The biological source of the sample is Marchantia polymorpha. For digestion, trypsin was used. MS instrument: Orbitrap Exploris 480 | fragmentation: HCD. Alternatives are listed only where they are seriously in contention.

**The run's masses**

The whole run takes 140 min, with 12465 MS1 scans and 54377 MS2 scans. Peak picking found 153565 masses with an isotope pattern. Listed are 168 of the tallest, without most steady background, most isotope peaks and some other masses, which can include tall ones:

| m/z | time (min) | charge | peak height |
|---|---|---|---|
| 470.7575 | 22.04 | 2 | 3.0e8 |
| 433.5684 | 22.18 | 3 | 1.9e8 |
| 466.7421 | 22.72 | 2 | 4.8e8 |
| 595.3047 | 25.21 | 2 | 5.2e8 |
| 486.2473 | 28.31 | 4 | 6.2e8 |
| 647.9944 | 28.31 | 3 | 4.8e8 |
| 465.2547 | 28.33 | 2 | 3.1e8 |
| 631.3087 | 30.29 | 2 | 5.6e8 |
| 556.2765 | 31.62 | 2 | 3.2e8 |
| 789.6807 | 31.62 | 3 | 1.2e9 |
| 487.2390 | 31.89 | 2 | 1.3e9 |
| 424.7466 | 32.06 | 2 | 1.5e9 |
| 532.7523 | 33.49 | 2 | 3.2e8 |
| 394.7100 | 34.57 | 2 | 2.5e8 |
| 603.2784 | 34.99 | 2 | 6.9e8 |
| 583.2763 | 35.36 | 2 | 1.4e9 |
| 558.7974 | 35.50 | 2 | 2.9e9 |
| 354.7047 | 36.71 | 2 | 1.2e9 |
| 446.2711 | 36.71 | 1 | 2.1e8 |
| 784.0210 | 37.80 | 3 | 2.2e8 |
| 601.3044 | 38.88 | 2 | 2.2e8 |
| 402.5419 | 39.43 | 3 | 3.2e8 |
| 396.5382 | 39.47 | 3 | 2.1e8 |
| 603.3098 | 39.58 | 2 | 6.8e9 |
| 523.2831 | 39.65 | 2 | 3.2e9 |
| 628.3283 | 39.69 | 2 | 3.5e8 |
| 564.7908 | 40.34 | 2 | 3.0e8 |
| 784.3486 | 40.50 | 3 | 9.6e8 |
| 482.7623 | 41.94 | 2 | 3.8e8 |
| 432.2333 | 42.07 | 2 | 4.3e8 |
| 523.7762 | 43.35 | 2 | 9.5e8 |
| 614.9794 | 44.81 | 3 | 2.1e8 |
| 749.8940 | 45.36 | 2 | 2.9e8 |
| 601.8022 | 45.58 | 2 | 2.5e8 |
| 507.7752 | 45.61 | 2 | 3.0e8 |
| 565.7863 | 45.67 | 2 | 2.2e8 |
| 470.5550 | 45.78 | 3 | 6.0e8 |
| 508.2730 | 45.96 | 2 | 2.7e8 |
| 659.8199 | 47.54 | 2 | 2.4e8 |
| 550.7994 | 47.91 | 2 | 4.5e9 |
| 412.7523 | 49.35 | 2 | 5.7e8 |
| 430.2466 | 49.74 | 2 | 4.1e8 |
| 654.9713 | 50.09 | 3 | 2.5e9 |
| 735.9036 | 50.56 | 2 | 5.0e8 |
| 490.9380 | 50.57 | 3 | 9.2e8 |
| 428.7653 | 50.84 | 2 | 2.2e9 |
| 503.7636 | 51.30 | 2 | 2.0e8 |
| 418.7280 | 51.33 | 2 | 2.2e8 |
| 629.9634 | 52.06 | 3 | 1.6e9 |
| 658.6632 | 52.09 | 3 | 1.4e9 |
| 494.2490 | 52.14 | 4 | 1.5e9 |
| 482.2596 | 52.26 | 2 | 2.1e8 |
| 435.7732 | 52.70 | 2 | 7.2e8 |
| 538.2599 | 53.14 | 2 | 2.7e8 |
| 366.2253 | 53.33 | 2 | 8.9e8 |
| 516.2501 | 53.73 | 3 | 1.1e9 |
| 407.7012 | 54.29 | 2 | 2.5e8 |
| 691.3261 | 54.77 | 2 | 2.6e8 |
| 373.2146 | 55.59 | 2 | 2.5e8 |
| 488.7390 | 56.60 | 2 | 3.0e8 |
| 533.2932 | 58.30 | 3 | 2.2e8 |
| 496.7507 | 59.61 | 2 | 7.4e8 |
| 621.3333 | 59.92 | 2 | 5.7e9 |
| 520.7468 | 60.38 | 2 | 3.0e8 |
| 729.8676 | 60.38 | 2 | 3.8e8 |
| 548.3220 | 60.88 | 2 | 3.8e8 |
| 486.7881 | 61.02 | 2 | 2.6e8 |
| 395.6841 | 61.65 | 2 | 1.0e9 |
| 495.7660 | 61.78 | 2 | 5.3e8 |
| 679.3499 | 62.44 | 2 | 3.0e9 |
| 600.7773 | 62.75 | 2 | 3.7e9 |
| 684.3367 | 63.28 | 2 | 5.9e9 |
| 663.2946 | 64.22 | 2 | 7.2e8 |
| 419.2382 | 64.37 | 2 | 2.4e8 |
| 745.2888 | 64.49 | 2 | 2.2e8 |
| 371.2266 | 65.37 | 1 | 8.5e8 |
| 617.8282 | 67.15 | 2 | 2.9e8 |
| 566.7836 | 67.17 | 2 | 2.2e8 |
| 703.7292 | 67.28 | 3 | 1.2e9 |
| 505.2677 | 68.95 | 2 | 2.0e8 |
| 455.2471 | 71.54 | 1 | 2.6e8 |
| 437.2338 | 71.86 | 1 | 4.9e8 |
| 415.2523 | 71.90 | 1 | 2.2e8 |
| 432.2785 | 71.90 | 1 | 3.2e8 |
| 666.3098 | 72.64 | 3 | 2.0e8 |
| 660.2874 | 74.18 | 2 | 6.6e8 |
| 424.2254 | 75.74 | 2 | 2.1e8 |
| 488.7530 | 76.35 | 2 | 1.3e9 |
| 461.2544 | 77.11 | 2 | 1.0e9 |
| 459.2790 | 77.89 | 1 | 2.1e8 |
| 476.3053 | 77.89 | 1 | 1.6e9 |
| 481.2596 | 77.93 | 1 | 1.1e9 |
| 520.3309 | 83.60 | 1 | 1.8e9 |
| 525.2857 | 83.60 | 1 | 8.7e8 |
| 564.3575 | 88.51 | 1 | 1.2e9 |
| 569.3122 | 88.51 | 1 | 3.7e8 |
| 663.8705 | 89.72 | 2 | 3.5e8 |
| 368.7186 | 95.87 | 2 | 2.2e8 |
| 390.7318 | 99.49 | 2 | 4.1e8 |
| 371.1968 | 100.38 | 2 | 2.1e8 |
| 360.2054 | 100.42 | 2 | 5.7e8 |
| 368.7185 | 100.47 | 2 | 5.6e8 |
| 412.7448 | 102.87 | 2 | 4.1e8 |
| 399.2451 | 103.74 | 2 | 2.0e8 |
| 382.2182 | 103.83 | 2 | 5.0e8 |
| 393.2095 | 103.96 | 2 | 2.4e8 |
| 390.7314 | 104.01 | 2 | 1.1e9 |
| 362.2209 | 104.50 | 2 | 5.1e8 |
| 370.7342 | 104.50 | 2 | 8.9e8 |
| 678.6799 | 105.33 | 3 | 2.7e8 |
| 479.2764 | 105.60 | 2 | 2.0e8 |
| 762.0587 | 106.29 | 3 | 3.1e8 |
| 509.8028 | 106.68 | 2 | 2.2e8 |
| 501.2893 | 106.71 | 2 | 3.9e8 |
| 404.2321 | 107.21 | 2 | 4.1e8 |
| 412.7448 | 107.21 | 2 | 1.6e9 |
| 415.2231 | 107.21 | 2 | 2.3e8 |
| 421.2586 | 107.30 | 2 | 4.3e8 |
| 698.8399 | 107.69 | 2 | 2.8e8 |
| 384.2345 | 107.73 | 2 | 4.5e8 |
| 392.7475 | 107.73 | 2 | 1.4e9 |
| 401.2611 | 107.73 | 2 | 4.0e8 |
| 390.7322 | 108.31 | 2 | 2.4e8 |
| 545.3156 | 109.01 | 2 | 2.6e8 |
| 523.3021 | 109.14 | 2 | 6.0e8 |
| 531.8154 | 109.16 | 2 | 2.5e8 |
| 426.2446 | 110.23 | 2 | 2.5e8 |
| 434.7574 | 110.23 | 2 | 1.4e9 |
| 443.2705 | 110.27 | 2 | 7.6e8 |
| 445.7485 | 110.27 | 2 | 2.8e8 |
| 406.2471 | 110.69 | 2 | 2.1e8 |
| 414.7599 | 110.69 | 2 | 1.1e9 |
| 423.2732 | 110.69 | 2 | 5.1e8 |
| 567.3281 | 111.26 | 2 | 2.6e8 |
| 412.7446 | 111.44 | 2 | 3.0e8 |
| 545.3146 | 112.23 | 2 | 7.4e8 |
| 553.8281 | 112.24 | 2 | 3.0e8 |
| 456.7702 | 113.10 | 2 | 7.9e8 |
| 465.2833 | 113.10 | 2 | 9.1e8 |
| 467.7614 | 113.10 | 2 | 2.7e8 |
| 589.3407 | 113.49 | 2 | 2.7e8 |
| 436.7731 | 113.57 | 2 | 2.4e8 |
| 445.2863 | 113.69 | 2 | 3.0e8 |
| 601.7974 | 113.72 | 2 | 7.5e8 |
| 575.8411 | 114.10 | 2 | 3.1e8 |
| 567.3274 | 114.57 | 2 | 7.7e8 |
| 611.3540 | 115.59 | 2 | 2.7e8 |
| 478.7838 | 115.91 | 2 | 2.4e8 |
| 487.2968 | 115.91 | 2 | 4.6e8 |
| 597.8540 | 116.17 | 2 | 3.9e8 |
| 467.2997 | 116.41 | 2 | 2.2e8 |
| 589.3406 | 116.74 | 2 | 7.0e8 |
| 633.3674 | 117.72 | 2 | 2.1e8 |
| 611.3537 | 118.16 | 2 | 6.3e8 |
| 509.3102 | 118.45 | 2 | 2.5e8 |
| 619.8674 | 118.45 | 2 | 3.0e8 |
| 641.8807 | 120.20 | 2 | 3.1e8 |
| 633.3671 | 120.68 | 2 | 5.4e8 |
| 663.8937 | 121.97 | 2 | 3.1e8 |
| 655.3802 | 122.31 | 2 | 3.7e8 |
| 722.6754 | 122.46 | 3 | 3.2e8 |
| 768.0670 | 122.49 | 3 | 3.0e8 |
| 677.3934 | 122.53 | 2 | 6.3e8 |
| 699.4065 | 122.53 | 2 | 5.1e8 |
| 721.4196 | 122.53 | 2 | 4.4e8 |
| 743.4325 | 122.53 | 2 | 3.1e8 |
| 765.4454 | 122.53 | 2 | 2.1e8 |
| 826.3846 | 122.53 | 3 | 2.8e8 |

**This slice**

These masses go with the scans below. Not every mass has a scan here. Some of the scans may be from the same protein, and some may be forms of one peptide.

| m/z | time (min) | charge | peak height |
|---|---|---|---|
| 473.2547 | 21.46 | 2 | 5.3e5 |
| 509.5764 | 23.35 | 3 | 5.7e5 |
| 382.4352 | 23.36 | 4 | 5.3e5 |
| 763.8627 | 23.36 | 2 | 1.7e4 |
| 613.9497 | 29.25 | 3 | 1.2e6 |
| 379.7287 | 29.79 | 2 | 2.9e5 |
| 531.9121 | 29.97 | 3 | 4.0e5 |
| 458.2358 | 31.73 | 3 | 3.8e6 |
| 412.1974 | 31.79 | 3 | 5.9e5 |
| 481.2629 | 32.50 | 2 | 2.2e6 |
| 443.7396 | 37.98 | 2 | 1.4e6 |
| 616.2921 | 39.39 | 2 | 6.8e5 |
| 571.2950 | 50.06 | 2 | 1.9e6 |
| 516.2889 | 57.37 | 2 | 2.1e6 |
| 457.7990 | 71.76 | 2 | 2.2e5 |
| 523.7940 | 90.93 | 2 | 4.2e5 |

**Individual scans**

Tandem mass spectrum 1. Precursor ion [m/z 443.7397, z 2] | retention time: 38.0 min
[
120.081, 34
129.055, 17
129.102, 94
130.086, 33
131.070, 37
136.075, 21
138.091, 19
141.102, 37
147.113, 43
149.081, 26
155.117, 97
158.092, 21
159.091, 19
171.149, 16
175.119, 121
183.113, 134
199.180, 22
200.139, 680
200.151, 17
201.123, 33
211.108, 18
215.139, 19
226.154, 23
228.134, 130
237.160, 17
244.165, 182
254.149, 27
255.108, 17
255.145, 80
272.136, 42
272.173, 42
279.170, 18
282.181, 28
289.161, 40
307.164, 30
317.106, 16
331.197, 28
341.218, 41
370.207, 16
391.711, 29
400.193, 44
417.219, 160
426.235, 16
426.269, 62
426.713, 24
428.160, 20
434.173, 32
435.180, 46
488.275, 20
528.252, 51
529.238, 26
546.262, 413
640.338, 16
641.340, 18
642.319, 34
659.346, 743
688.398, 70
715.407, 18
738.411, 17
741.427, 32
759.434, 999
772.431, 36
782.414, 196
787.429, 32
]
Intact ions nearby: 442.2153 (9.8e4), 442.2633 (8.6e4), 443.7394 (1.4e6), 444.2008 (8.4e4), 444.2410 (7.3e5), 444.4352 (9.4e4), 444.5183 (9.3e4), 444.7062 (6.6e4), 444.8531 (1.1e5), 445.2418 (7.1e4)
Possible identities:
1) NLLEQNR [99%]
Explained peaks:
[
120.081, 34 = ?
129.055, 17 = ?
129.102, 94 = ?
130.086, 33 = ?
131.070, 37 = ?
136.075, 21 = ?
138.091, 19 = ?
141.102, 37 = ?
147.113, 43 = ?
149.081, 26 = ?
155.117, 97 = ?
158.092, 21 = y(1)-NH3
159.091, 19 = ?
171.149, 16 = ?
175.119, 121 = y(1)
183.113, 134 = ?
199.180, 22 = ?
200.139, 680 = a(2)
200.151, 17 = ?
201.123, 33 = ?
211.108, 18 = b(2)-NH3
215.139, 19 = ?
226.154, 23 = ?
228.134, 130 = b(2)
237.160, 17 = ?
244.165, 182 = ?
254.149, 27 = ?
255.108, 17 = ?
255.145, 80 = ?
272.136, 42 = y(2)-NH3
272.173, 42 = ?
279.170, 18 = ?
282.181, 28 = ?
289.161, 40 = y(2)
307.164, 30 = ?
317.106, 16 = ?
331.197, 28 = ?
341.218, 41 = b(3)
370.207, 16 = ?
391.711, 29 = ?
400.193, 44 = y(3)-NH3
417.219, 160 = y(3)
426.235, 16 = ?
426.269, 62 = ?
426.713, 24 = ?
428.160, 20 = ?
434.173, 32 = ?
435.180, 46 = ?
488.275, 20 = ?
528.252, 51 = y(4)-H2O
529.238, 26 = y(4)-NH3
546.262, 413 = y(4)
640.338, 16 = ?
641.340, 18 = y(5)-H2O
642.319, 34 = y(5)-NH3
659.346, 743 = y(5)
688.398, 70 = ?
715.407, 18 = ?
738.411, 17 = ?
741.427, 32 = ?
759.434, 999 = ?
772.431, 36 = y(6)
782.414, 196 = ?
787.429, 32 = ?
]

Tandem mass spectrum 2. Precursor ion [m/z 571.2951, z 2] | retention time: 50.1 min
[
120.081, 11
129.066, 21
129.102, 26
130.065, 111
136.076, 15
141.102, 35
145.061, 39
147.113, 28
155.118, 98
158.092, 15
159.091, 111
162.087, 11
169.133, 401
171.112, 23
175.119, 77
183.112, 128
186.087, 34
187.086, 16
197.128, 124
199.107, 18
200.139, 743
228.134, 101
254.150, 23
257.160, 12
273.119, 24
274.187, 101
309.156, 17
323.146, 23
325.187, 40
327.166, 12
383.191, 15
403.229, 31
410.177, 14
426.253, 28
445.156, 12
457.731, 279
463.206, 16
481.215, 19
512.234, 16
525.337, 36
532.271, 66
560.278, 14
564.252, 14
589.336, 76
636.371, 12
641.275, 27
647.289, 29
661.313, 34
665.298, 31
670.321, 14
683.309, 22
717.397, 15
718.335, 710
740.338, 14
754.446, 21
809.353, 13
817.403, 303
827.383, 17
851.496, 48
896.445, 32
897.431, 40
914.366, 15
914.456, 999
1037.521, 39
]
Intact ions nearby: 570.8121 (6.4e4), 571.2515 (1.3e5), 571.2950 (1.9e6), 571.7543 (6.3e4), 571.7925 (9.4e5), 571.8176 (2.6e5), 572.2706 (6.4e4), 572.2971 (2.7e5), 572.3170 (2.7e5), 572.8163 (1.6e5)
Possible identities:
1) NLPVGEEEVR [99%]
Explained peaks:
[
120.081, 11 = ?
129.066, 21 = ?
129.102, 26 = ?
130.065, 111 = ?
136.076, 15 = ?
141.102, 35 = ?
145.061, 39 = ?
147.113, 28 = ?
155.118, 98 = ?
158.092, 15 = y(1)-NH3
159.091, 111 = ?
162.087, 11 = ?
169.133, 401 = int PV-CO
171.112, 23 = ?
175.119, 77 = y(1)
183.112, 128 = ?
186.087, 34 = ?
187.086, 16 = ?
197.128, 124 = int PV
199.107, 18 = ?
200.139, 743 = a(2)
228.134, 101 = b(2)
254.150, 23 = int PVG
257.160, 12 = y(2)-NH3
273.119, 24 = ?
274.187, 101 = y(2)
309.156, 17 = ?
323.146, 23 = ?
325.187, 40 = b(3)
327.166, 12 = ?
383.191, 15 = int PVGE
403.229, 31 = y(3)
410.177, 14 = ?
426.253, 28 = ?
445.156, 12 = int GEEE
457.731, 279 = y(8)^2
463.206, 16 = ?
481.215, 19 = ?
512.234, 16 = int PVGEE
525.337, 36 = ?
532.271, 66 = y(4)
560.278, 14 = ?
564.252, 14 = ?
589.336, 76 = ?
636.371, 12 = ?
641.275, 27 = int PVGEEE
647.289, 29 = ?
661.313, 34 = y(5)
665.298, 31 = ?
670.321, 14 = ?
683.309, 22 = ?
717.397, 15 = ?
718.335, 710 = y(6)
740.338, 14 = ?
754.446, 21 = ?
809.353, 13 = ?
817.403, 303 = y(7)
827.383, 17 = ?
851.496, 48 = ?
896.445, 32 = y(8)-H2O
897.431, 40 = y(8)-NH3
914.366, 15 = ?
914.456, 999 = y(8)
1037.521, 39 = ?
]

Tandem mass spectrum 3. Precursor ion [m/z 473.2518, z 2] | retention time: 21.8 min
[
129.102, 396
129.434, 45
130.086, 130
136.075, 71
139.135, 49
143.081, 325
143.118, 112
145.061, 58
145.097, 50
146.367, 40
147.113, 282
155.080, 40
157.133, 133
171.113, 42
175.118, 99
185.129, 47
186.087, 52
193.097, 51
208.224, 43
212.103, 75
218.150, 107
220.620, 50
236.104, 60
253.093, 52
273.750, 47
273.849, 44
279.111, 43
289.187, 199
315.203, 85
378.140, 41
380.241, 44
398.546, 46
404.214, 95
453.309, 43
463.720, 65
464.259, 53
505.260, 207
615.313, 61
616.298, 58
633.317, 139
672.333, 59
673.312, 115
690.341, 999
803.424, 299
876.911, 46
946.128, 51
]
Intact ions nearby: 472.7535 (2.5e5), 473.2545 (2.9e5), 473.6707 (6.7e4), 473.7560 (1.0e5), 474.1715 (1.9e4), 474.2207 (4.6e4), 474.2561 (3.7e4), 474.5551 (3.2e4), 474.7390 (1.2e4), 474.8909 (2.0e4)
Possible identities:
1) AALGQTDAAK [99%]
Explained peaks:
[
129.102, 396 = y(1)-H2O
129.434, 45 = ?
130.086, 130 = y(1)-NH3
136.075, 71 = ?
139.135, 49 = ?
143.081, 325 = b(2)
143.118, 112 = int LG-CO
145.061, 58 = ?
145.097, 50 = ?
146.367, 40 = ?
147.113, 282 = y(1)
155.080, 40 = ?
157.133, 133 = int AL-CO
171.113, 42 = int LG
175.118, 99 = ?
185.129, 47 = int AL
186.087, 52 = int GQ
193.097, 51 = ?
208.224, 43 = ?
212.103, 75 = ?
218.150, 107 = y(2)
220.620, 50 = ?
236.104, 60 = ?
253.093, 52 = ?
273.750, 47 = ?
273.849, 44 = ?
279.111, 43 = ?
289.187, 199 = y(3)
315.203, 85 = ?
378.140, 41 = ?
380.241, 44 = ?
398.546, 46 = ?
404.214, 95 = y(4)
453.309, 43 = ?
463.720, 65 = ?
464.259, 53 = ?
505.260, 207 = y(5)
615.313, 61 = y(6)-H2O
616.298, 58 = y(6)-NH3
633.317, 139 = y(6)
672.333, 59 = y(7)-H2O
673.312, 115 = y(7)-NH3
690.341, 999 = y(7)
803.424, 299 = y(8)
876.911, 46 = ?
946.128, 51 = ?
]

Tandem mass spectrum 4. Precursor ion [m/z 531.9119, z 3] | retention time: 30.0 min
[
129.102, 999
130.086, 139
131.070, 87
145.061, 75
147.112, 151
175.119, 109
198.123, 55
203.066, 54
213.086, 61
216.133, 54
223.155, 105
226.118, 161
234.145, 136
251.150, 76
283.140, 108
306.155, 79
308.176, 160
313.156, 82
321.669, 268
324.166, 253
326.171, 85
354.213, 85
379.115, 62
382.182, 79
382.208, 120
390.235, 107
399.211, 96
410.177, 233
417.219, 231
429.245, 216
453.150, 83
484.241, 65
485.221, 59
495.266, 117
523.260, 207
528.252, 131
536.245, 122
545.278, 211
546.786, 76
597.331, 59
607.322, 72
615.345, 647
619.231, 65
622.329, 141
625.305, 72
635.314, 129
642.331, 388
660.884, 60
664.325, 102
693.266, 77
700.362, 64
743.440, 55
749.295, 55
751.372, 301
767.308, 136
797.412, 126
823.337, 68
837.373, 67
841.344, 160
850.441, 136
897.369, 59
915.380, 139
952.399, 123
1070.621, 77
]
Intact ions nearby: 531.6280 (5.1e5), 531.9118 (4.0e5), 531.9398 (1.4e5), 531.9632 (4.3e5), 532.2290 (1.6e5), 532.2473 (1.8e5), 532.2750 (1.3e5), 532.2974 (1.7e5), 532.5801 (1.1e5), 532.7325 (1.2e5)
Possible identities:
1) SVHPDVSDDPQNQR [99%]
Explained peaks:
[
129.102, 999 = ?
130.086, 139 = ?
131.070, 87 = ?
145.061, 75 = ?
147.112, 151 = ?
175.119, 109 = y(1)
198.123, 55 = ?
203.066, 54 = ?
213.086, 61 = ?
216.133, 54 = ?
223.155, 105 = ?
226.118, 161 = ?
234.145, 136 = ?
251.150, 76 = ?
283.140, 108 = ?
306.155, 79 = b(3)-H2O
308.176, 160 = ?
313.156, 82 = y(5)-NH3^2
321.669, 268 = y(5)^2
324.166, 253 = b(3)
326.171, 85 = ?
354.213, 85 = ?
379.115, 62 = ?
382.182, 79 = ?
382.208, 120 = ?
390.235, 107 = ?
399.211, 96 = y(3)-H2O
410.177, 233 = ?
417.219, 231 = y(3)
429.245, 216 = ?
453.150, 83 = ?
484.241, 65 = ?
485.221, 59 = ?
495.266, 117 = ?
523.260, 207 = ?
528.252, 131 = y(4)-NH3
536.245, 122 = b(5)
545.278, 211 = y(4)
546.786, 76 = ?
597.331, 59 = ?
607.322, 72 = a(6)
615.345, 647 = ?
619.231, 65 = ?
622.329, 141 = ?
625.305, 72 = y(5)-NH3
635.314, 129 = b(6)
642.331, 388 = y(5)
660.884, 60 = ?
664.325, 102 = ?
693.266, 77 = ?
700.362, 64 = ?
743.440, 55 = ?
749.295, 55 = ?
751.372, 301 = ?
767.308, 136 = ?
797.412, 126 = ?
823.337, 68 = ?
837.373, 67 = b(8)
841.344, 160 = ?
850.441, 136 = ?
897.369, 59 = ?
915.380, 139 = ?
952.399, 123 = b(9)
1070.621, 77 = ?
]

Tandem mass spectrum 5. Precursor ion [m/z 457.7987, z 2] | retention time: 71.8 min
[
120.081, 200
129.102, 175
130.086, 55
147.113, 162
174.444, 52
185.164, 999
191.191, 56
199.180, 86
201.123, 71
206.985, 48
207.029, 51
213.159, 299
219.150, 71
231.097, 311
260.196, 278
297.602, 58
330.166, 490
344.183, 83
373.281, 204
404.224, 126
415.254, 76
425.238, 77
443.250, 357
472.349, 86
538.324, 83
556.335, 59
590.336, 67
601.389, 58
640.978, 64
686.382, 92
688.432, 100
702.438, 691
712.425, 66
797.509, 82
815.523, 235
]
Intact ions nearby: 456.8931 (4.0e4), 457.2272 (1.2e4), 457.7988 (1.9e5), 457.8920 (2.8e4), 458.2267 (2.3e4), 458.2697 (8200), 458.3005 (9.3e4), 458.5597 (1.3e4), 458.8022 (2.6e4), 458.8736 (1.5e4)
Possible identities:
1) VLTEVLLK [99%]
Explained peaks:
[
120.081, 200 = ?
129.102, 175 = y(1)-H2O
130.086, 55 = y(1)-NH3
147.113, 162 = y(1)
174.444, 52 = ?
185.164, 999 = a(2)
191.191, 56 = ?
199.180, 86 = ?
201.123, 71 = ?
206.985, 48 = ?
207.029, 51 = ?
213.159, 299 = b(2)
219.150, 71 = ?
231.097, 311 = int TE
260.196, 278 = y(2)
297.602, 58 = ?
330.166, 490 = int TEV
344.183, 83 = int LTE
373.281, 204 = y(3)
404.224, 126 = ?
415.254, 76 = a(4)
425.238, 77 = b(4)-H2O
443.250, 357 = b(4)
472.349, 86 = y(4)
538.324, 83 = ?
556.335, 59 = ?
590.336, 67 = ?
601.389, 58 = y(5)
640.978, 64 = ?
686.382, 92 = ?
688.432, 100 = ?
702.438, 691 = y(6)
712.425, 66 = ?
797.509, 82 = y(7)-H2O
815.523, 235 = y(7)
]

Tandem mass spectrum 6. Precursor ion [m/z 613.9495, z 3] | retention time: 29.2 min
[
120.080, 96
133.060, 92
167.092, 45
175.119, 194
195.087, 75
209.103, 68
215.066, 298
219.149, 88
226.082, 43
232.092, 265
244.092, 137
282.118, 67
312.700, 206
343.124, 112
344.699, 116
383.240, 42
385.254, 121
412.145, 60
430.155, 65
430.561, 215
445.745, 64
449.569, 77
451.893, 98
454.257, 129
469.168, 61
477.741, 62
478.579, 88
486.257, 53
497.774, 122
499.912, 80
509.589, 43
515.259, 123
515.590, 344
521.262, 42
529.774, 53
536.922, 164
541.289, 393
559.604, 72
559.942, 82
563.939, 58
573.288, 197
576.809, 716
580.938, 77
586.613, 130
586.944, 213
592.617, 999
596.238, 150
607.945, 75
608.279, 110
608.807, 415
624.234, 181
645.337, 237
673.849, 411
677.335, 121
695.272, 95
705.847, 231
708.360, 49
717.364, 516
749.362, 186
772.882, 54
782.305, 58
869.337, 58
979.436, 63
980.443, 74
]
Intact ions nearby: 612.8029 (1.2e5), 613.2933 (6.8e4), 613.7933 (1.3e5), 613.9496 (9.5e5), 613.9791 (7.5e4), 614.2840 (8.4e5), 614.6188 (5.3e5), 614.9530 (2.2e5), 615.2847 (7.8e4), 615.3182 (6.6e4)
Possible identities:
1) [Acetyl]-GDQSGHASSPGEM[Oxidation]RPLR [99%]
Explained peaks:
[
120.080, 96 = ?
133.060, 92 = ?
167.092, 45 = ?
175.119, 194 = y(1)
195.087, 75 = ?
209.103, 68 = ?
215.066, 298 = b(2)
219.149, 88 = ?
226.082, 43 = ?
232.092, 265 = ?
244.092, 137 = ?
282.118, 67 = int SGH
312.700, 206 = y(5)-CH4SO^2
343.124, 112 = b(3)
344.699, 116 = y(5)^2
383.240, 42 = ?
385.254, 121 = y(3)
412.145, 60 = b(4)-H2O
430.155, 65 = b(4)
430.561, 215 = ?
445.745, 64 = ?
449.569, 77 = ?
451.893, 98 = ?
454.257, 129 = y(8)-CH4SO^2
469.168, 61 = b(5)-H2O
477.741, 62 = y(8)-NH3^2
478.579, 88 = ?
486.257, 53 = y(8)^2
497.774, 122 = y(9)-CH4SO^2
499.912, 80 = y(14)^3
509.589, 43 = ?
515.259, 123 = ?
515.590, 344 = ?
521.262, 42 = y(9)-NH3^2
529.774, 53 = y(9)^2
536.922, 164 = ?
541.289, 393 = y(10)-CH4SO^2
559.604, 72 = ?
559.942, 82 = ?
563.939, 58 = ?
573.288, 197 = y(10)^2
576.809, 716 = y(11)-CH4SO^2
580.938, 77 = y(16)^3
586.613, 130 = ?
586.944, 213 = ?
592.617, 999 = precursor-CH4SO^3
596.238, 150 = a(6)
607.945, 75 = precursor-H2O^3
608.279, 110 = precursor-NH3^3
608.807, 415 = y(11)^2
624.234, 181 = b(6)
645.337, 237 = y(12)-CH4SO^2
673.849, 411 = y(13)-CH4SO^2
677.335, 121 = y(12)^2
695.272, 95 = b(7)
705.847, 231 = y(13)^2
708.360, 49 = ?
717.364, 516 = y(14)-CH4SO^2
749.362, 186 = y(14)^2
772.882, 54 = ?
782.305, 58 = b(8)
869.337, 58 = b(9)
979.436, 63 = ?
980.443, 74 = ?
]

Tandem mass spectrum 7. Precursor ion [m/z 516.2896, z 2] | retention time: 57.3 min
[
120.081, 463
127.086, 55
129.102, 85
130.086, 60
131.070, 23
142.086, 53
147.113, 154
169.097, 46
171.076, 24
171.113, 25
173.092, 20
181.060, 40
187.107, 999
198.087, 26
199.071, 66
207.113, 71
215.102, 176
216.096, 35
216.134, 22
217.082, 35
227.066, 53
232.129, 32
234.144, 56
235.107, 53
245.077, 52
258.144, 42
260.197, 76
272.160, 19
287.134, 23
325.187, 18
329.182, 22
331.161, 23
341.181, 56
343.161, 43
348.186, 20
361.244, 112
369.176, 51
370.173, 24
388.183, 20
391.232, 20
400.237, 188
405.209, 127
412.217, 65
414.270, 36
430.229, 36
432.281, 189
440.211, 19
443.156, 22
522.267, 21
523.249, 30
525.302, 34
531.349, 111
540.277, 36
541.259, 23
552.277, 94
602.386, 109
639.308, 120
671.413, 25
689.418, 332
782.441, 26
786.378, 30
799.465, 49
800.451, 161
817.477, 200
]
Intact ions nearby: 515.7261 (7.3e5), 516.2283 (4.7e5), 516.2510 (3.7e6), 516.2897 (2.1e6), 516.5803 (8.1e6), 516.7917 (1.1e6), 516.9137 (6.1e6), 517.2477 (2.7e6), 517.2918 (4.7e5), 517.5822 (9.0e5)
Possible identities:
1) DVQSAVATIK [99%]
Explained peaks:
[
120.081, 463 = ?
127.086, 55 = ?
129.102, 85 = y(1)-H2O
130.086, 60 = y(1)-NH3
131.070, 23 = ?
142.086, 53 = ?
147.113, 154 = y(1)
169.097, 46 = ?
171.076, 24 = ?
171.113, 25 = int AV
173.092, 20 = int AT
181.060, 40 = ?
187.107, 999 = a(2)
198.087, 26 = int QS-H2O
199.071, 66 = ?
207.113, 71 = ?
215.102, 176 = b(2)
216.096, 35 = int QS
216.134, 22 = ?
217.082, 35 = ?
227.066, 53 = ?
232.129, 32 = ?
234.144, 56 = ?
235.107, 53 = ?
245.077, 52 = ?
258.144, 42 = int SAV
260.197, 76 = y(2)
272.160, 19 = int VAT
287.134, 23 = int QSA
325.187, 18 = ?
329.182, 22 = int SAVA
331.161, 23 = ?
341.181, 56 = ?
343.161, 43 = b(3)
348.186, 20 = ?
361.244, 112 = y(3)
369.176, 51 = ?
370.173, 24 = ?
388.183, 20 = ?
391.232, 20 = ?
400.237, 188 = y(8)-H2O^2
405.209, 127 = ?
412.217, 65 = ?
414.270, 36 = y(4)-H2O
430.229, 36 = ?
432.281, 189 = y(4)
440.211, 19 = ?
443.156, 22 = ?
522.267, 21 = ?
523.249, 30 = ?
525.302, 34 = ?
531.349, 111 = y(5)
540.277, 36 = ?
541.259, 23 = ?
552.277, 94 = ?
602.386, 109 = y(6)
639.308, 120 = ?
671.413, 25 = y(7)-H2O
689.418, 332 = y(7)
782.441, 26 = ?
786.378, 30 = ?
799.465, 49 = y(8)-H2O
800.451, 161 = y(8)-NH3
817.477, 200 = y(8)
]
Probably mixed in: EDFSFGNSK, 2+, precursor 515.73. Ions: 234.14 -> y(2), 245.08 -> b(2), 348.19 -> y(3), 405.21 -> y(4), 552.28 -> y(5), 639.31 -> y(6), 786.38 -> y(7)

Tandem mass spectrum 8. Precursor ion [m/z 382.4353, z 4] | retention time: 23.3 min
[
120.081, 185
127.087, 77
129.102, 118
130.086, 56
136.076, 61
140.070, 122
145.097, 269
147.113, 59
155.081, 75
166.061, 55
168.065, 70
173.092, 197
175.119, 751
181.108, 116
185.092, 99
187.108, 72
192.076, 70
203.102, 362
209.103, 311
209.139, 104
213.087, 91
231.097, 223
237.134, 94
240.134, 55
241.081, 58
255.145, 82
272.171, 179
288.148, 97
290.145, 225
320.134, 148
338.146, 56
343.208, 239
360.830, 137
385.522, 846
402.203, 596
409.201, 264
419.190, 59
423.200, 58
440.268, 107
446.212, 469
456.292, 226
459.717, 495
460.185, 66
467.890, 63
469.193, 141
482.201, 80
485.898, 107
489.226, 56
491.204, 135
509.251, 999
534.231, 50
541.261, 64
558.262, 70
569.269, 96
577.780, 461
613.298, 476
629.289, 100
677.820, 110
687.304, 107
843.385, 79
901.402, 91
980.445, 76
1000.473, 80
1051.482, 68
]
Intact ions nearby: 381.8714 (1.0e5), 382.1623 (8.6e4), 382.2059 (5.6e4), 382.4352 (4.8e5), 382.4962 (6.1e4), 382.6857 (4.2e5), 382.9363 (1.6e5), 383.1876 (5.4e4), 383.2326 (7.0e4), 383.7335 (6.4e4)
Possible identities:
1) ATEAHVDVEREDR [99%]
Explained peaks:
[
120.081, 185 = ?
127.087, 77 = ?
129.102, 118 = ?
130.086, 56 = ?
136.076, 61 = ?
140.070, 122 = ?
145.097, 269 = a(2)
147.113, 59 = ?
155.081, 75 = b(2)-H2O
166.061, 55 = ?
168.065, 70 = ?
173.092, 197 = b(2)
175.119, 751 = y(1)
181.108, 116 = int AH-CO
185.092, 99 = ?
187.108, 72 = ?
192.076, 70 = ?
203.102, 362 = int TE-CO
209.103, 311 = int AH
209.139, 104 = int HV-CO
213.087, 91 = int TE-H2O
231.097, 223 = int TE
237.134, 94 = int HV
240.134, 55 = ?
241.081, 58 = ?
255.145, 82 = ?
272.171, 179 = ?
288.148, 97 = y(4)^2
290.145, 225 = y(2)
320.134, 148 = int EAH-H2O
338.146, 56 = int EAH
343.208, 239 = ?
360.830, 137 = ?
385.522, 846 = y(9)^3
402.203, 596 = y(6)^2
409.201, 264 = y(10)^3
419.190, 59 = y(3)
423.200, 58 = int AHVD
440.268, 107 = ?
446.212, 469 = ?
456.292, 226 = ?
459.717, 495 = y(7)^2
460.185, 66 = ?
467.890, 63 = ?
469.193, 141 = ?
482.201, 80 = ?
485.898, 107 = y(12)^3
489.226, 56 = ?
491.204, 135 = ?
509.251, 999 = y(8)^2
534.231, 50 = ?
541.261, 64 = ?
558.262, 70 = y(4)-NH3
569.269, 96 = y(9)-NH3^2
577.780, 461 = y(9)^2
613.298, 476 = y(10)^2
629.289, 100 = ?
677.820, 110 = y(11)^2
687.304, 107 = y(5)-NH3
843.385, 79 = ?
901.402, 91 = y(7)-NH3
980.445, 76 = ?
1000.473, 80 = y(8)-NH3
1051.482, 68 = ?
]

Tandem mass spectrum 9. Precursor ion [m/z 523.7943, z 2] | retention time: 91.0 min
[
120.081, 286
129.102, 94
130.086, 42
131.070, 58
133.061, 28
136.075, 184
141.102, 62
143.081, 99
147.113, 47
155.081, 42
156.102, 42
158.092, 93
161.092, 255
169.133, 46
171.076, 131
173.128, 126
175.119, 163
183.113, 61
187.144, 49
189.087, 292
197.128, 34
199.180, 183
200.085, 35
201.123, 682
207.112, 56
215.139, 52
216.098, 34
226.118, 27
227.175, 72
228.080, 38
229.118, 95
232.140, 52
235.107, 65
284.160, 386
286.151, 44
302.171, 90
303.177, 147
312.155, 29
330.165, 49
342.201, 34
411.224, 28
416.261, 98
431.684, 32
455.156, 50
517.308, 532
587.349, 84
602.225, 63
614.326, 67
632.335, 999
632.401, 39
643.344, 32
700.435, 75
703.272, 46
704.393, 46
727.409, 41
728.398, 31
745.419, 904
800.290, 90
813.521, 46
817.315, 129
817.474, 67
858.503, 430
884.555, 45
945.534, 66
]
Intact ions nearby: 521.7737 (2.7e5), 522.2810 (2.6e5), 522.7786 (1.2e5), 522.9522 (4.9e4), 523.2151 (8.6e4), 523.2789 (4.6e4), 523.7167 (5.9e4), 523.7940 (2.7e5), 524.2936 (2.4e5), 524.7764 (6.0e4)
Possible identities:
1) TSLLDTLAGR [98%]
Explained peaks:
[
120.081, 286 = ?
129.102, 94 = ?
130.086, 42 = ?
131.070, 58 = ?
133.061, 28 = ?
136.075, 184 = ?
141.102, 62 = ?
143.081, 99 = ?
147.113, 47 = ?
155.081, 42 = ?
156.102, 42 = ?
158.092, 93 = y(1)-NH3
161.092, 255 = a(2)
169.133, 46 = ?
171.076, 131 = b(2)-H2O
173.128, 126 = int SL-CO
175.119, 163 = y(1)
183.113, 61 = int SL-H2O
187.144, 49 = int TL-CO
189.087, 292 = b(2)
197.128, 34 = int TL-H2O
199.180, 183 = int LL-CO
200.085, 35 = ?
201.123, 682 = int SL
207.112, 56 = ?
215.139, 52 = int TL
216.098, 34 = ?
226.118, 27 = ?
227.175, 72 = int LL
228.080, 38 = ?
229.118, 95 = int LD
232.140, 52 = y(2)
235.107, 65 = ?
284.160, 386 = b(3)-H2O
286.151, 44 = y(3)-NH3
302.171, 90 = b(3)
303.177, 147 = y(3)
312.155, 29 = int LDT-H2O
330.165, 49 = int LDT
342.201, 34 = int LLD
411.224, 28 = ?
416.261, 98 = y(4)
431.684, 32 = ?
455.156, 50 = ?
517.308, 532 = y(5)
587.349, 84 = ?
602.225, 63 = ?
614.326, 67 = y(6)-H2O
632.335, 999 = y(6)
632.401, 39 = ?
643.344, 32 = ?
700.435, 75 = ?
703.272, 46 = ?
704.393, 46 = ?
727.409, 41 = y(7)-H2O
728.398, 31 = y(7)-NH3
745.419, 904 = y(7)
800.290, 90 = ?
813.521, 46 = ?
817.315, 129 = ?
817.474, 67 = ?
858.503, 430 = y(8)
884.555, 45 = ?
945.534, 66 = y(9)
]

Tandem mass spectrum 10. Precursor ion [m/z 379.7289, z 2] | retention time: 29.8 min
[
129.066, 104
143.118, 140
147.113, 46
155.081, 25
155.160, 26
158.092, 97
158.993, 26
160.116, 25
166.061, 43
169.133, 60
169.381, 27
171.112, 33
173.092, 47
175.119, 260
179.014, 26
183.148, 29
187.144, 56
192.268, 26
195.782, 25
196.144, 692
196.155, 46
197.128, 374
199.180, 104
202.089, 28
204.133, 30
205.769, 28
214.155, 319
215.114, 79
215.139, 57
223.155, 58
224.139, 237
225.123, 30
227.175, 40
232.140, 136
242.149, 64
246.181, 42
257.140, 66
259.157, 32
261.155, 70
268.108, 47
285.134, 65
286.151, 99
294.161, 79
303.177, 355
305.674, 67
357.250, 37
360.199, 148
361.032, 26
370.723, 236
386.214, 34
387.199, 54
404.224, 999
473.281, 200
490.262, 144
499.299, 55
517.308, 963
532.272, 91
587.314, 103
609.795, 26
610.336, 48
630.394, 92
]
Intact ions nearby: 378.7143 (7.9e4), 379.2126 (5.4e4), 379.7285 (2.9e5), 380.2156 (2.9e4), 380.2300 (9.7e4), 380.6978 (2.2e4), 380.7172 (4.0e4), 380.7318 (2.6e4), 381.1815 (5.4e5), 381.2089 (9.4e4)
Possible identities:
1) QIITAGR [99%]
Explained peaks:
[
129.066, 104 = int AG
143.118, 140 = ?
147.113, 46 = ?
155.081, 25 = int TA-H2O
155.160, 26 = ?
158.092, 97 = y(1)-NH3
158.993, 26 = ?
160.116, 25 = ?
166.061, 43 = ?
169.133, 60 = ?
169.381, 27 = ?
171.112, 33 = ?
173.092, 47 = int TA
175.119, 260 = y(1)
179.014, 26 = ?
183.148, 29 = ?
187.144, 56 = int IT-CO
192.268, 26 = ?
195.782, 25 = ?
196.144, 692 = ?
196.155, 46 = ?
197.128, 374 = int IT-H2O
199.180, 104 = int II-CO
202.089, 28 = ?
204.133, 30 = ?
205.769, 28 = ?
214.155, 319 = a(2)
215.114, 79 = y(2)-NH3
215.139, 57 = int IT
223.155, 58 = ?
224.139, 237 = b(2)-H2O
225.123, 30 = b(2)-NH3
227.175, 40 = int II
232.140, 136 = y(2)
242.149, 64 = b(2)
246.181, 42 = ?
257.140, 66 = ?
259.157, 32 = y(5)^2
261.155, 70 = ?
268.108, 47 = ?
285.134, 65 = ?
286.151, 99 = y(3)-NH3
294.161, 79 = ?
303.177, 355 = y(3)
305.674, 67 = ?
357.250, 37 = ?
360.199, 148 = ?
361.032, 26 = ?
370.723, 236 = precursor-H2O^2
386.214, 34 = y(4)-H2O
387.199, 54 = y(4)-NH3
404.224, 999 = y(4)
473.281, 200 = ?
490.262, 144 = ?
499.299, 55 = y(5)-H2O
517.308, 963 = y(5)
532.272, 91 = ?
587.314, 103 = ?
609.795, 26 = ?
610.336, 48 = ?
630.394, 92 = y(6)
]

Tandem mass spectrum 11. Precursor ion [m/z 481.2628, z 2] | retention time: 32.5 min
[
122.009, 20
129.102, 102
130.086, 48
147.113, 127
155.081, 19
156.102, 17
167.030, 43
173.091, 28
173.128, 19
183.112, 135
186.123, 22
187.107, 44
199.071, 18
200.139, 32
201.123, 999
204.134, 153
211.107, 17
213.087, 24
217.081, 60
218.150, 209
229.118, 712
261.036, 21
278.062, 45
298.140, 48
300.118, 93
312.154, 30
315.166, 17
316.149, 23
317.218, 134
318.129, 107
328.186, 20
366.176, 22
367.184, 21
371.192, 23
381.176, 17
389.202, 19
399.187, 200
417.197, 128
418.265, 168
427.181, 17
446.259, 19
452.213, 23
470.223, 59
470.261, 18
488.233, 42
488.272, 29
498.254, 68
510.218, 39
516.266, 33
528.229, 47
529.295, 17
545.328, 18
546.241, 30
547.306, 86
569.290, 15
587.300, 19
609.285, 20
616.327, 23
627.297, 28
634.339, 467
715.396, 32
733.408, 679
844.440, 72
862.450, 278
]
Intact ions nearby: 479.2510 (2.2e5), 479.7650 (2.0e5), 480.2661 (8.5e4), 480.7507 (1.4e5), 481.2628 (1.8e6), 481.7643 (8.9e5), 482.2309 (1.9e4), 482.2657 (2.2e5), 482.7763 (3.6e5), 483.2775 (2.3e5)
Possible identities:
1) VEVSETVAK [99%]
Explained peaks:
[
122.009, 20 = ?
129.102, 102 = y(1)-H2O
130.086, 48 = y(1)-NH3
147.113, 127 = y(1)
155.081, 19 = ?
156.102, 17 = ?
167.030, 43 = ?
173.091, 28 = ?
173.128, 19 = ?
183.112, 135 = ?
186.123, 22 = ?
187.107, 44 = int VS
199.071, 18 = int SE-H2O
200.139, 32 = y(2)-H2O
201.123, 999 = a(2)
204.134, 153 = ?
211.107, 17 = b(2)-H2O
213.087, 24 = ?
217.081, 60 = int SE
218.150, 209 = y(2)
229.118, 712 = b(2)
261.036, 21 = ?
278.062, 45 = ?
298.140, 48 = int EVS-H2O
300.118, 93 = int SET-H2O
312.154, 30 = ?
315.166, 17 = ?
316.149, 23 = int EVS
317.218, 134 = y(3)
318.129, 107 = int SET
328.186, 20 = b(3)
366.176, 22 = ?
367.184, 21 = ?
371.192, 23 = ?
381.176, 17 = ?
389.202, 19 = ?
399.187, 200 = ?
417.197, 128 = int VSET
418.265, 168 = y(4)
427.181, 17 = ?
446.259, 19 = ?
452.213, 23 = ?
470.223, 59 = ?
470.261, 18 = ?
488.233, 42 = ?
488.272, 29 = ?
498.254, 68 = ?
510.218, 39 = ?
516.266, 33 = ?
528.229, 47 = ?
529.295, 17 = y(5)-H2O
545.328, 18 = ?
546.241, 30 = ?
547.306, 86 = y(5)
569.290, 15 = ?
587.300, 19 = ?
609.285, 20 = ?
616.327, 23 = y(6)-H2O
627.297, 28 = b(6)-H2O
634.339, 467 = y(6)
715.396, 32 = y(7)-H2O
733.408, 679 = y(7)
844.440, 72 = y(8)-H2O
862.450, 278 = y(8)
]

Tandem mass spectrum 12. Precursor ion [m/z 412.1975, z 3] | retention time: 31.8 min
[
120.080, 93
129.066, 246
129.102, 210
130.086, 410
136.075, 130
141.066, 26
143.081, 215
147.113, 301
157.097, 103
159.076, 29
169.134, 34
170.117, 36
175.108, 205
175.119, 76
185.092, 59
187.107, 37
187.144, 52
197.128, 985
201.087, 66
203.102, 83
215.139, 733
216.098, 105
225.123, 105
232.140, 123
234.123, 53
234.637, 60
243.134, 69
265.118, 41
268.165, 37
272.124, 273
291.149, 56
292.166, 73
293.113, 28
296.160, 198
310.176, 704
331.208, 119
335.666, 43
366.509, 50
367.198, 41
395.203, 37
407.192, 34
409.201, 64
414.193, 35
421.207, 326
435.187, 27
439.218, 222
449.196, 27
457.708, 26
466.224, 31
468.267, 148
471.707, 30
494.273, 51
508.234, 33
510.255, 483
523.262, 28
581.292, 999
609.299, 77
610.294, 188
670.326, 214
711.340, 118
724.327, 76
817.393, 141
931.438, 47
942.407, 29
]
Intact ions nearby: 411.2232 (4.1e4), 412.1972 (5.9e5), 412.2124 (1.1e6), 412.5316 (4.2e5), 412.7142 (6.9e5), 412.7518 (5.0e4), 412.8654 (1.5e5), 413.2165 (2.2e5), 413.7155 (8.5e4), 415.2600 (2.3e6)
Possible identities:
1) TTTNFSDHVGR [99%]
Explained peaks:
[
120.080, 93 = immonium F
129.066, 246 = ?
129.102, 210 = ?
130.086, 410 = ?
136.075, 130 = ?
141.066, 26 = ?
143.081, 215 = ?
147.113, 301 = ?
157.097, 103 = ?
159.076, 29 = ?
169.134, 34 = ?
170.117, 36 = ?
175.108, 205 = a(2)
175.119, 76 = y(1)
185.092, 59 = b(2)-H2O
187.107, 37 = ?
187.144, 52 = ?
197.128, 985 = ?
201.087, 66 = ?
203.102, 83 = b(2)
215.139, 733 = ?
216.098, 105 = ?
225.123, 105 = ?
232.140, 123 = y(2)
234.123, 53 = ?
234.637, 60 = y(4)^2
243.134, 69 = ?
265.118, 41 = ?
268.165, 37 = ?
272.124, 273 = ?
291.149, 56 = ?
292.166, 73 = ?
293.113, 28 = ?
296.160, 198 = ?
310.176, 704 = ?
331.208, 119 = y(3)
335.666, 43 = y(6)^2
366.509, 50 = ?
367.198, 41 = ?
395.203, 37 = ?
407.192, 34 = ?
409.201, 64 = y(7)^2
414.193, 35 = ?
421.207, 326 = ?
435.187, 27 = ?
439.218, 222 = ?
449.196, 27 = ?
457.708, 26 = y(8)-NH3^2
466.224, 31 = y(8)^2
468.267, 148 = y(4)
471.707, 30 = ?
494.273, 51 = ?
508.234, 33 = y(9)-NH3^2
510.255, 483 = ?
523.262, 28 = ?
581.292, 999 = ?
609.299, 77 = ?
610.294, 188 = ?
670.326, 214 = y(6)
711.340, 118 = ?
724.327, 76 = ?
817.393, 141 = y(7)
931.438, 47 = y(8)
942.407, 29 = ?
]

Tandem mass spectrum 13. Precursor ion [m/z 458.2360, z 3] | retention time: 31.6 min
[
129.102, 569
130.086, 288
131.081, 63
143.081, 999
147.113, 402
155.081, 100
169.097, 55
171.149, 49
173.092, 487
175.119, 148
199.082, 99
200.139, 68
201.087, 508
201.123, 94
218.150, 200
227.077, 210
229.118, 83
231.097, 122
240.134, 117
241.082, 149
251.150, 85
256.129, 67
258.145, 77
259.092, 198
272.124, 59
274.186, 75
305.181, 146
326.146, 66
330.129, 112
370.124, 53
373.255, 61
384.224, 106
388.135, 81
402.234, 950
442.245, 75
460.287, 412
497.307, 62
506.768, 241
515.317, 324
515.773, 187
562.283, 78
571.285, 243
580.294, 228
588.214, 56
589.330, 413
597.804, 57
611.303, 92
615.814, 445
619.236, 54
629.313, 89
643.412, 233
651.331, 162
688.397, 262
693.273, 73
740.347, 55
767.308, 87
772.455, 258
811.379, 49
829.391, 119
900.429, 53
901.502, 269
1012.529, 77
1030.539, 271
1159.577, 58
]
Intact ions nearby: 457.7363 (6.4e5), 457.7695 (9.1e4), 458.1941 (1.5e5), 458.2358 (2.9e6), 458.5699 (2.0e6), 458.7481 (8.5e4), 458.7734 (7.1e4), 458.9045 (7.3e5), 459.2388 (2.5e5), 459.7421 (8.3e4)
Possible identities:
1) AAAEEEEKLPSAK [99%]
Explained peaks:
[
129.102, 569 = y(1)-H2O
130.086, 288 = y(1)-NH3
131.081, 63 = ?
143.081, 999 = b(2)
147.113, 402 = y(1)
155.081, 100 = ?
169.097, 55 = ?
171.149, 49 = ?
173.092, 487 = int AE-CO
175.119, 148 = ?
199.082, 99 = ?
200.139, 68 = y(2)-H2O
201.087, 508 = int AE
201.123, 94 = y(2)-NH3
218.150, 200 = y(2)
227.077, 210 = ?
229.118, 83 = ?
231.097, 122 = int EE-CO
240.134, 117 = int EK-H2O
241.082, 149 = int EE-H2O
251.150, 85 = ?
256.129, 67 = int PSA
258.145, 77 = int EK
259.092, 198 = int EE
272.124, 59 = int AAE
274.186, 75 = ?
305.181, 146 = y(3)
326.146, 66 = ?
330.129, 112 = int AEE
370.124, 53 = int EEE-H2O
373.255, 61 = ?
384.224, 106 = y(4)-H2O
388.135, 81 = int EEE
402.234, 950 = y(4)
442.245, 75 = y(8)-H2O^2
460.287, 412 = ?
497.307, 62 = y(5)-H2O
506.768, 241 = y(9)-H2O^2
515.317, 324 = y(5)
515.773, 187 = y(9)^2
562.283, 78 = ?
571.285, 243 = y(10)-H2O^2
580.294, 228 = y(10)^2
588.214, 56 = ?
589.330, 413 = ?
597.804, 57 = ?
611.303, 92 = ?
615.814, 445 = y(11)^2
619.236, 54 = ?
629.313, 89 = ?
643.412, 233 = y(6)
651.331, 162 = y(12)^2
688.397, 262 = ?
693.273, 73 = ?
740.347, 55 = ?
767.308, 87 = ?
772.455, 258 = y(7)
811.379, 49 = ?
829.391, 119 = ?
900.429, 53 = ?
901.502, 269 = y(8)
1012.529, 77 = y(9)-H2O
1030.539, 271 = y(9)
1159.577, 58 = y(10)
]

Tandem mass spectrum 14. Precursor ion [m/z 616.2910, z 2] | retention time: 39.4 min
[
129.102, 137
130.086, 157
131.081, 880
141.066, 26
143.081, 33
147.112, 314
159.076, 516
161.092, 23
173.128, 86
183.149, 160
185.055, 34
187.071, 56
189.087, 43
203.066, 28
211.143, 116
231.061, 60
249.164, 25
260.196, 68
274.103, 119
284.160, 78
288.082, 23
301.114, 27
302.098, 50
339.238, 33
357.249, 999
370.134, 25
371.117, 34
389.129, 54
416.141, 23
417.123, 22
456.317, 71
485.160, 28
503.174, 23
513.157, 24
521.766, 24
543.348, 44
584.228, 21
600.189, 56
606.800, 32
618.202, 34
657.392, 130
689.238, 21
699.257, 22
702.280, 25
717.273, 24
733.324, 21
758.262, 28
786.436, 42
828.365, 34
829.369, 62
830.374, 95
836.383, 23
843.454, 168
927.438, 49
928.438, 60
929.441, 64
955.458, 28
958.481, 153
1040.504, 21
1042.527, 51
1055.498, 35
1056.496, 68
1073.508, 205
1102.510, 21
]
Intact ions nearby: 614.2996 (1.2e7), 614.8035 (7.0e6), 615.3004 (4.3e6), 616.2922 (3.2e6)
Possible identities:
1) SADDGENSVPIK [99%]
Explained peaks:
[
129.102, 137 = y(1)-H2O
130.086, 157 = y(1)-NH3
131.081, 880 = a(2)
141.066, 26 = b(2)-H2O
143.081, 33 = ?
147.112, 314 = y(1)
159.076, 516 = b(2)
161.092, 23 = ?
173.128, 86 = ?
183.149, 160 = int PI-CO
185.055, 34 = ?
187.071, 56 = int AD
189.087, 43 = ?
203.066, 28 = int DD-CO
211.143, 116 = int PI
231.061, 60 = int DD
249.164, 25 = ?
260.196, 68 = y(2)
274.103, 119 = b(3)
284.160, 78 = int SVP
288.082, 23 = int DDG
301.114, 27 = int GEN
302.098, 50 = int ADD
339.238, 33 = y(3)-H2O
357.249, 999 = y(3)
370.134, 25 = ?
371.117, 34 = b(4)-H2O
389.129, 54 = b(4)
416.141, 23 = int DGEN
417.123, 22 = int DDGE
456.317, 71 = y(4)
485.160, 28 = ?
503.174, 23 = ?
513.157, 24 = ?
521.766, 24 = ?
543.348, 44 = y(5)
584.228, 21 = ?
600.189, 56 = ?
606.800, 32 = ?
618.202, 34 = ?
657.392, 130 = y(6)
689.238, 21 = b(7)
699.257, 22 = ?
702.280, 25 = ?
717.273, 24 = ?
733.324, 21 = ?
758.262, 28 = b(8)-H2O
786.436, 42 = y(7)
828.365, 34 = ?
829.369, 62 = ?
830.374, 95 = ?
836.383, 23 = ?
843.454, 168 = y(8)
927.438, 49 = ?
928.438, 60 = ?
929.441, 64 = ?
955.458, 28 = ?
958.481, 153 = y(9)
1040.504, 21 = ?
1042.527, 51 = ?
1055.498, 35 = y(10)-H2O
1056.496, 68 = ?
1073.508, 205 = y(10)
1102.510, 21 = ?
]

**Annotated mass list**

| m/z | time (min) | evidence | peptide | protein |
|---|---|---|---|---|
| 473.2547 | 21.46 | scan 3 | AALGQTDAAK | peptidylprolyl isomerase (A0AAF6BXQ2) |
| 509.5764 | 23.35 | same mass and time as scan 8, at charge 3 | ATEAHVDVEREDR | Uncharacterized protein (A0A176VRU2) |
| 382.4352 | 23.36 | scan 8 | ATEAHVDVEREDR | Uncharacterized protein (A0A176VRU2) |
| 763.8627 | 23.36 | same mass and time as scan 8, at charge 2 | ATEAHVDVEREDR | Uncharacterized protein (A0A176VRU2) |
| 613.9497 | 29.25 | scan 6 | [Acetyl]-GDQSGHASSPGEM[Oxidation]RPLR | ABC transporter domain-containing protein (A0A176VZB6) |
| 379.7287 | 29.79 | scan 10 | QIITAGR | peptidylprolyl isomerase (A0AAF6BXQ2) |
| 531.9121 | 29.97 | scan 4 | SVHPDVSDDPQNQR | Uncharacterized protein (A0A176VRU2) |
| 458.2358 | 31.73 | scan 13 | AAAEEEEKLPSAK | EVE domain-containing protein (A0AAF6BJ77) |
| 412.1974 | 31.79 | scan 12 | TTTNFSDHVGR | Uncharacterized protein (A0A176VRU2) |
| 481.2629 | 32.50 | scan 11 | VEVSETVAK | Uncharacterized protein (A0A176VRU2) |
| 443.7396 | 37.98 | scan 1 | NLLEQNR | ABC transporter domain-containing protein (A0A176VZB6) |
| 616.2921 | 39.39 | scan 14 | SADDGENSVPIK | EVE domain-containing protein (A0AAF6BJ77) |
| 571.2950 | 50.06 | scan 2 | NLPVGEEEVR | peptidylprolyl isomerase (A0AAF6BXQ2) |
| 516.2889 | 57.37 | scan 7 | DVQSAVATIK | a variant or close relative of Tubulin alpha chain (A0A176W7C9) |
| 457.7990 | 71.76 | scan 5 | VLTEVLLK | Uncharacterized protein (A0A176VRU2) |
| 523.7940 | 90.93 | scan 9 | TSLLDTLAGR | ABC transporter domain-containing protein (A0A176VZB6) |

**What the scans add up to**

- Scans 1, 6 and 9: 3 peptides of ABC transporter domain-containing protein (AXG93_4022s1190, A0A176VZB6). These scans cover residues 2-18, 121-130 and 696-702 of its 736 residues.
- Scans 2, 3 and 10: 3 peptides of peptidylprolyl isomerase (Mp_7g09270, A0AAF6BXQ2). These scans cover residues 47-56, 104-110 and 326-335 of its 421 residues.
- Scans 4, 5, 8, 11 and 12: 5 peptides of Uncharacterized protein (AXG93_731s1190, A0A176VRU2). These scans cover residues 584-591, 701-714, 868-878, 915-927 and 977-985 of its 1149 residues.
- Scans 13 and 14: 2 peptides of EVE domain-containing protein (Mp_5g17020, A0AAF6BJ77). These scans cover residues 229-240 and 303-315 of its 355 residues.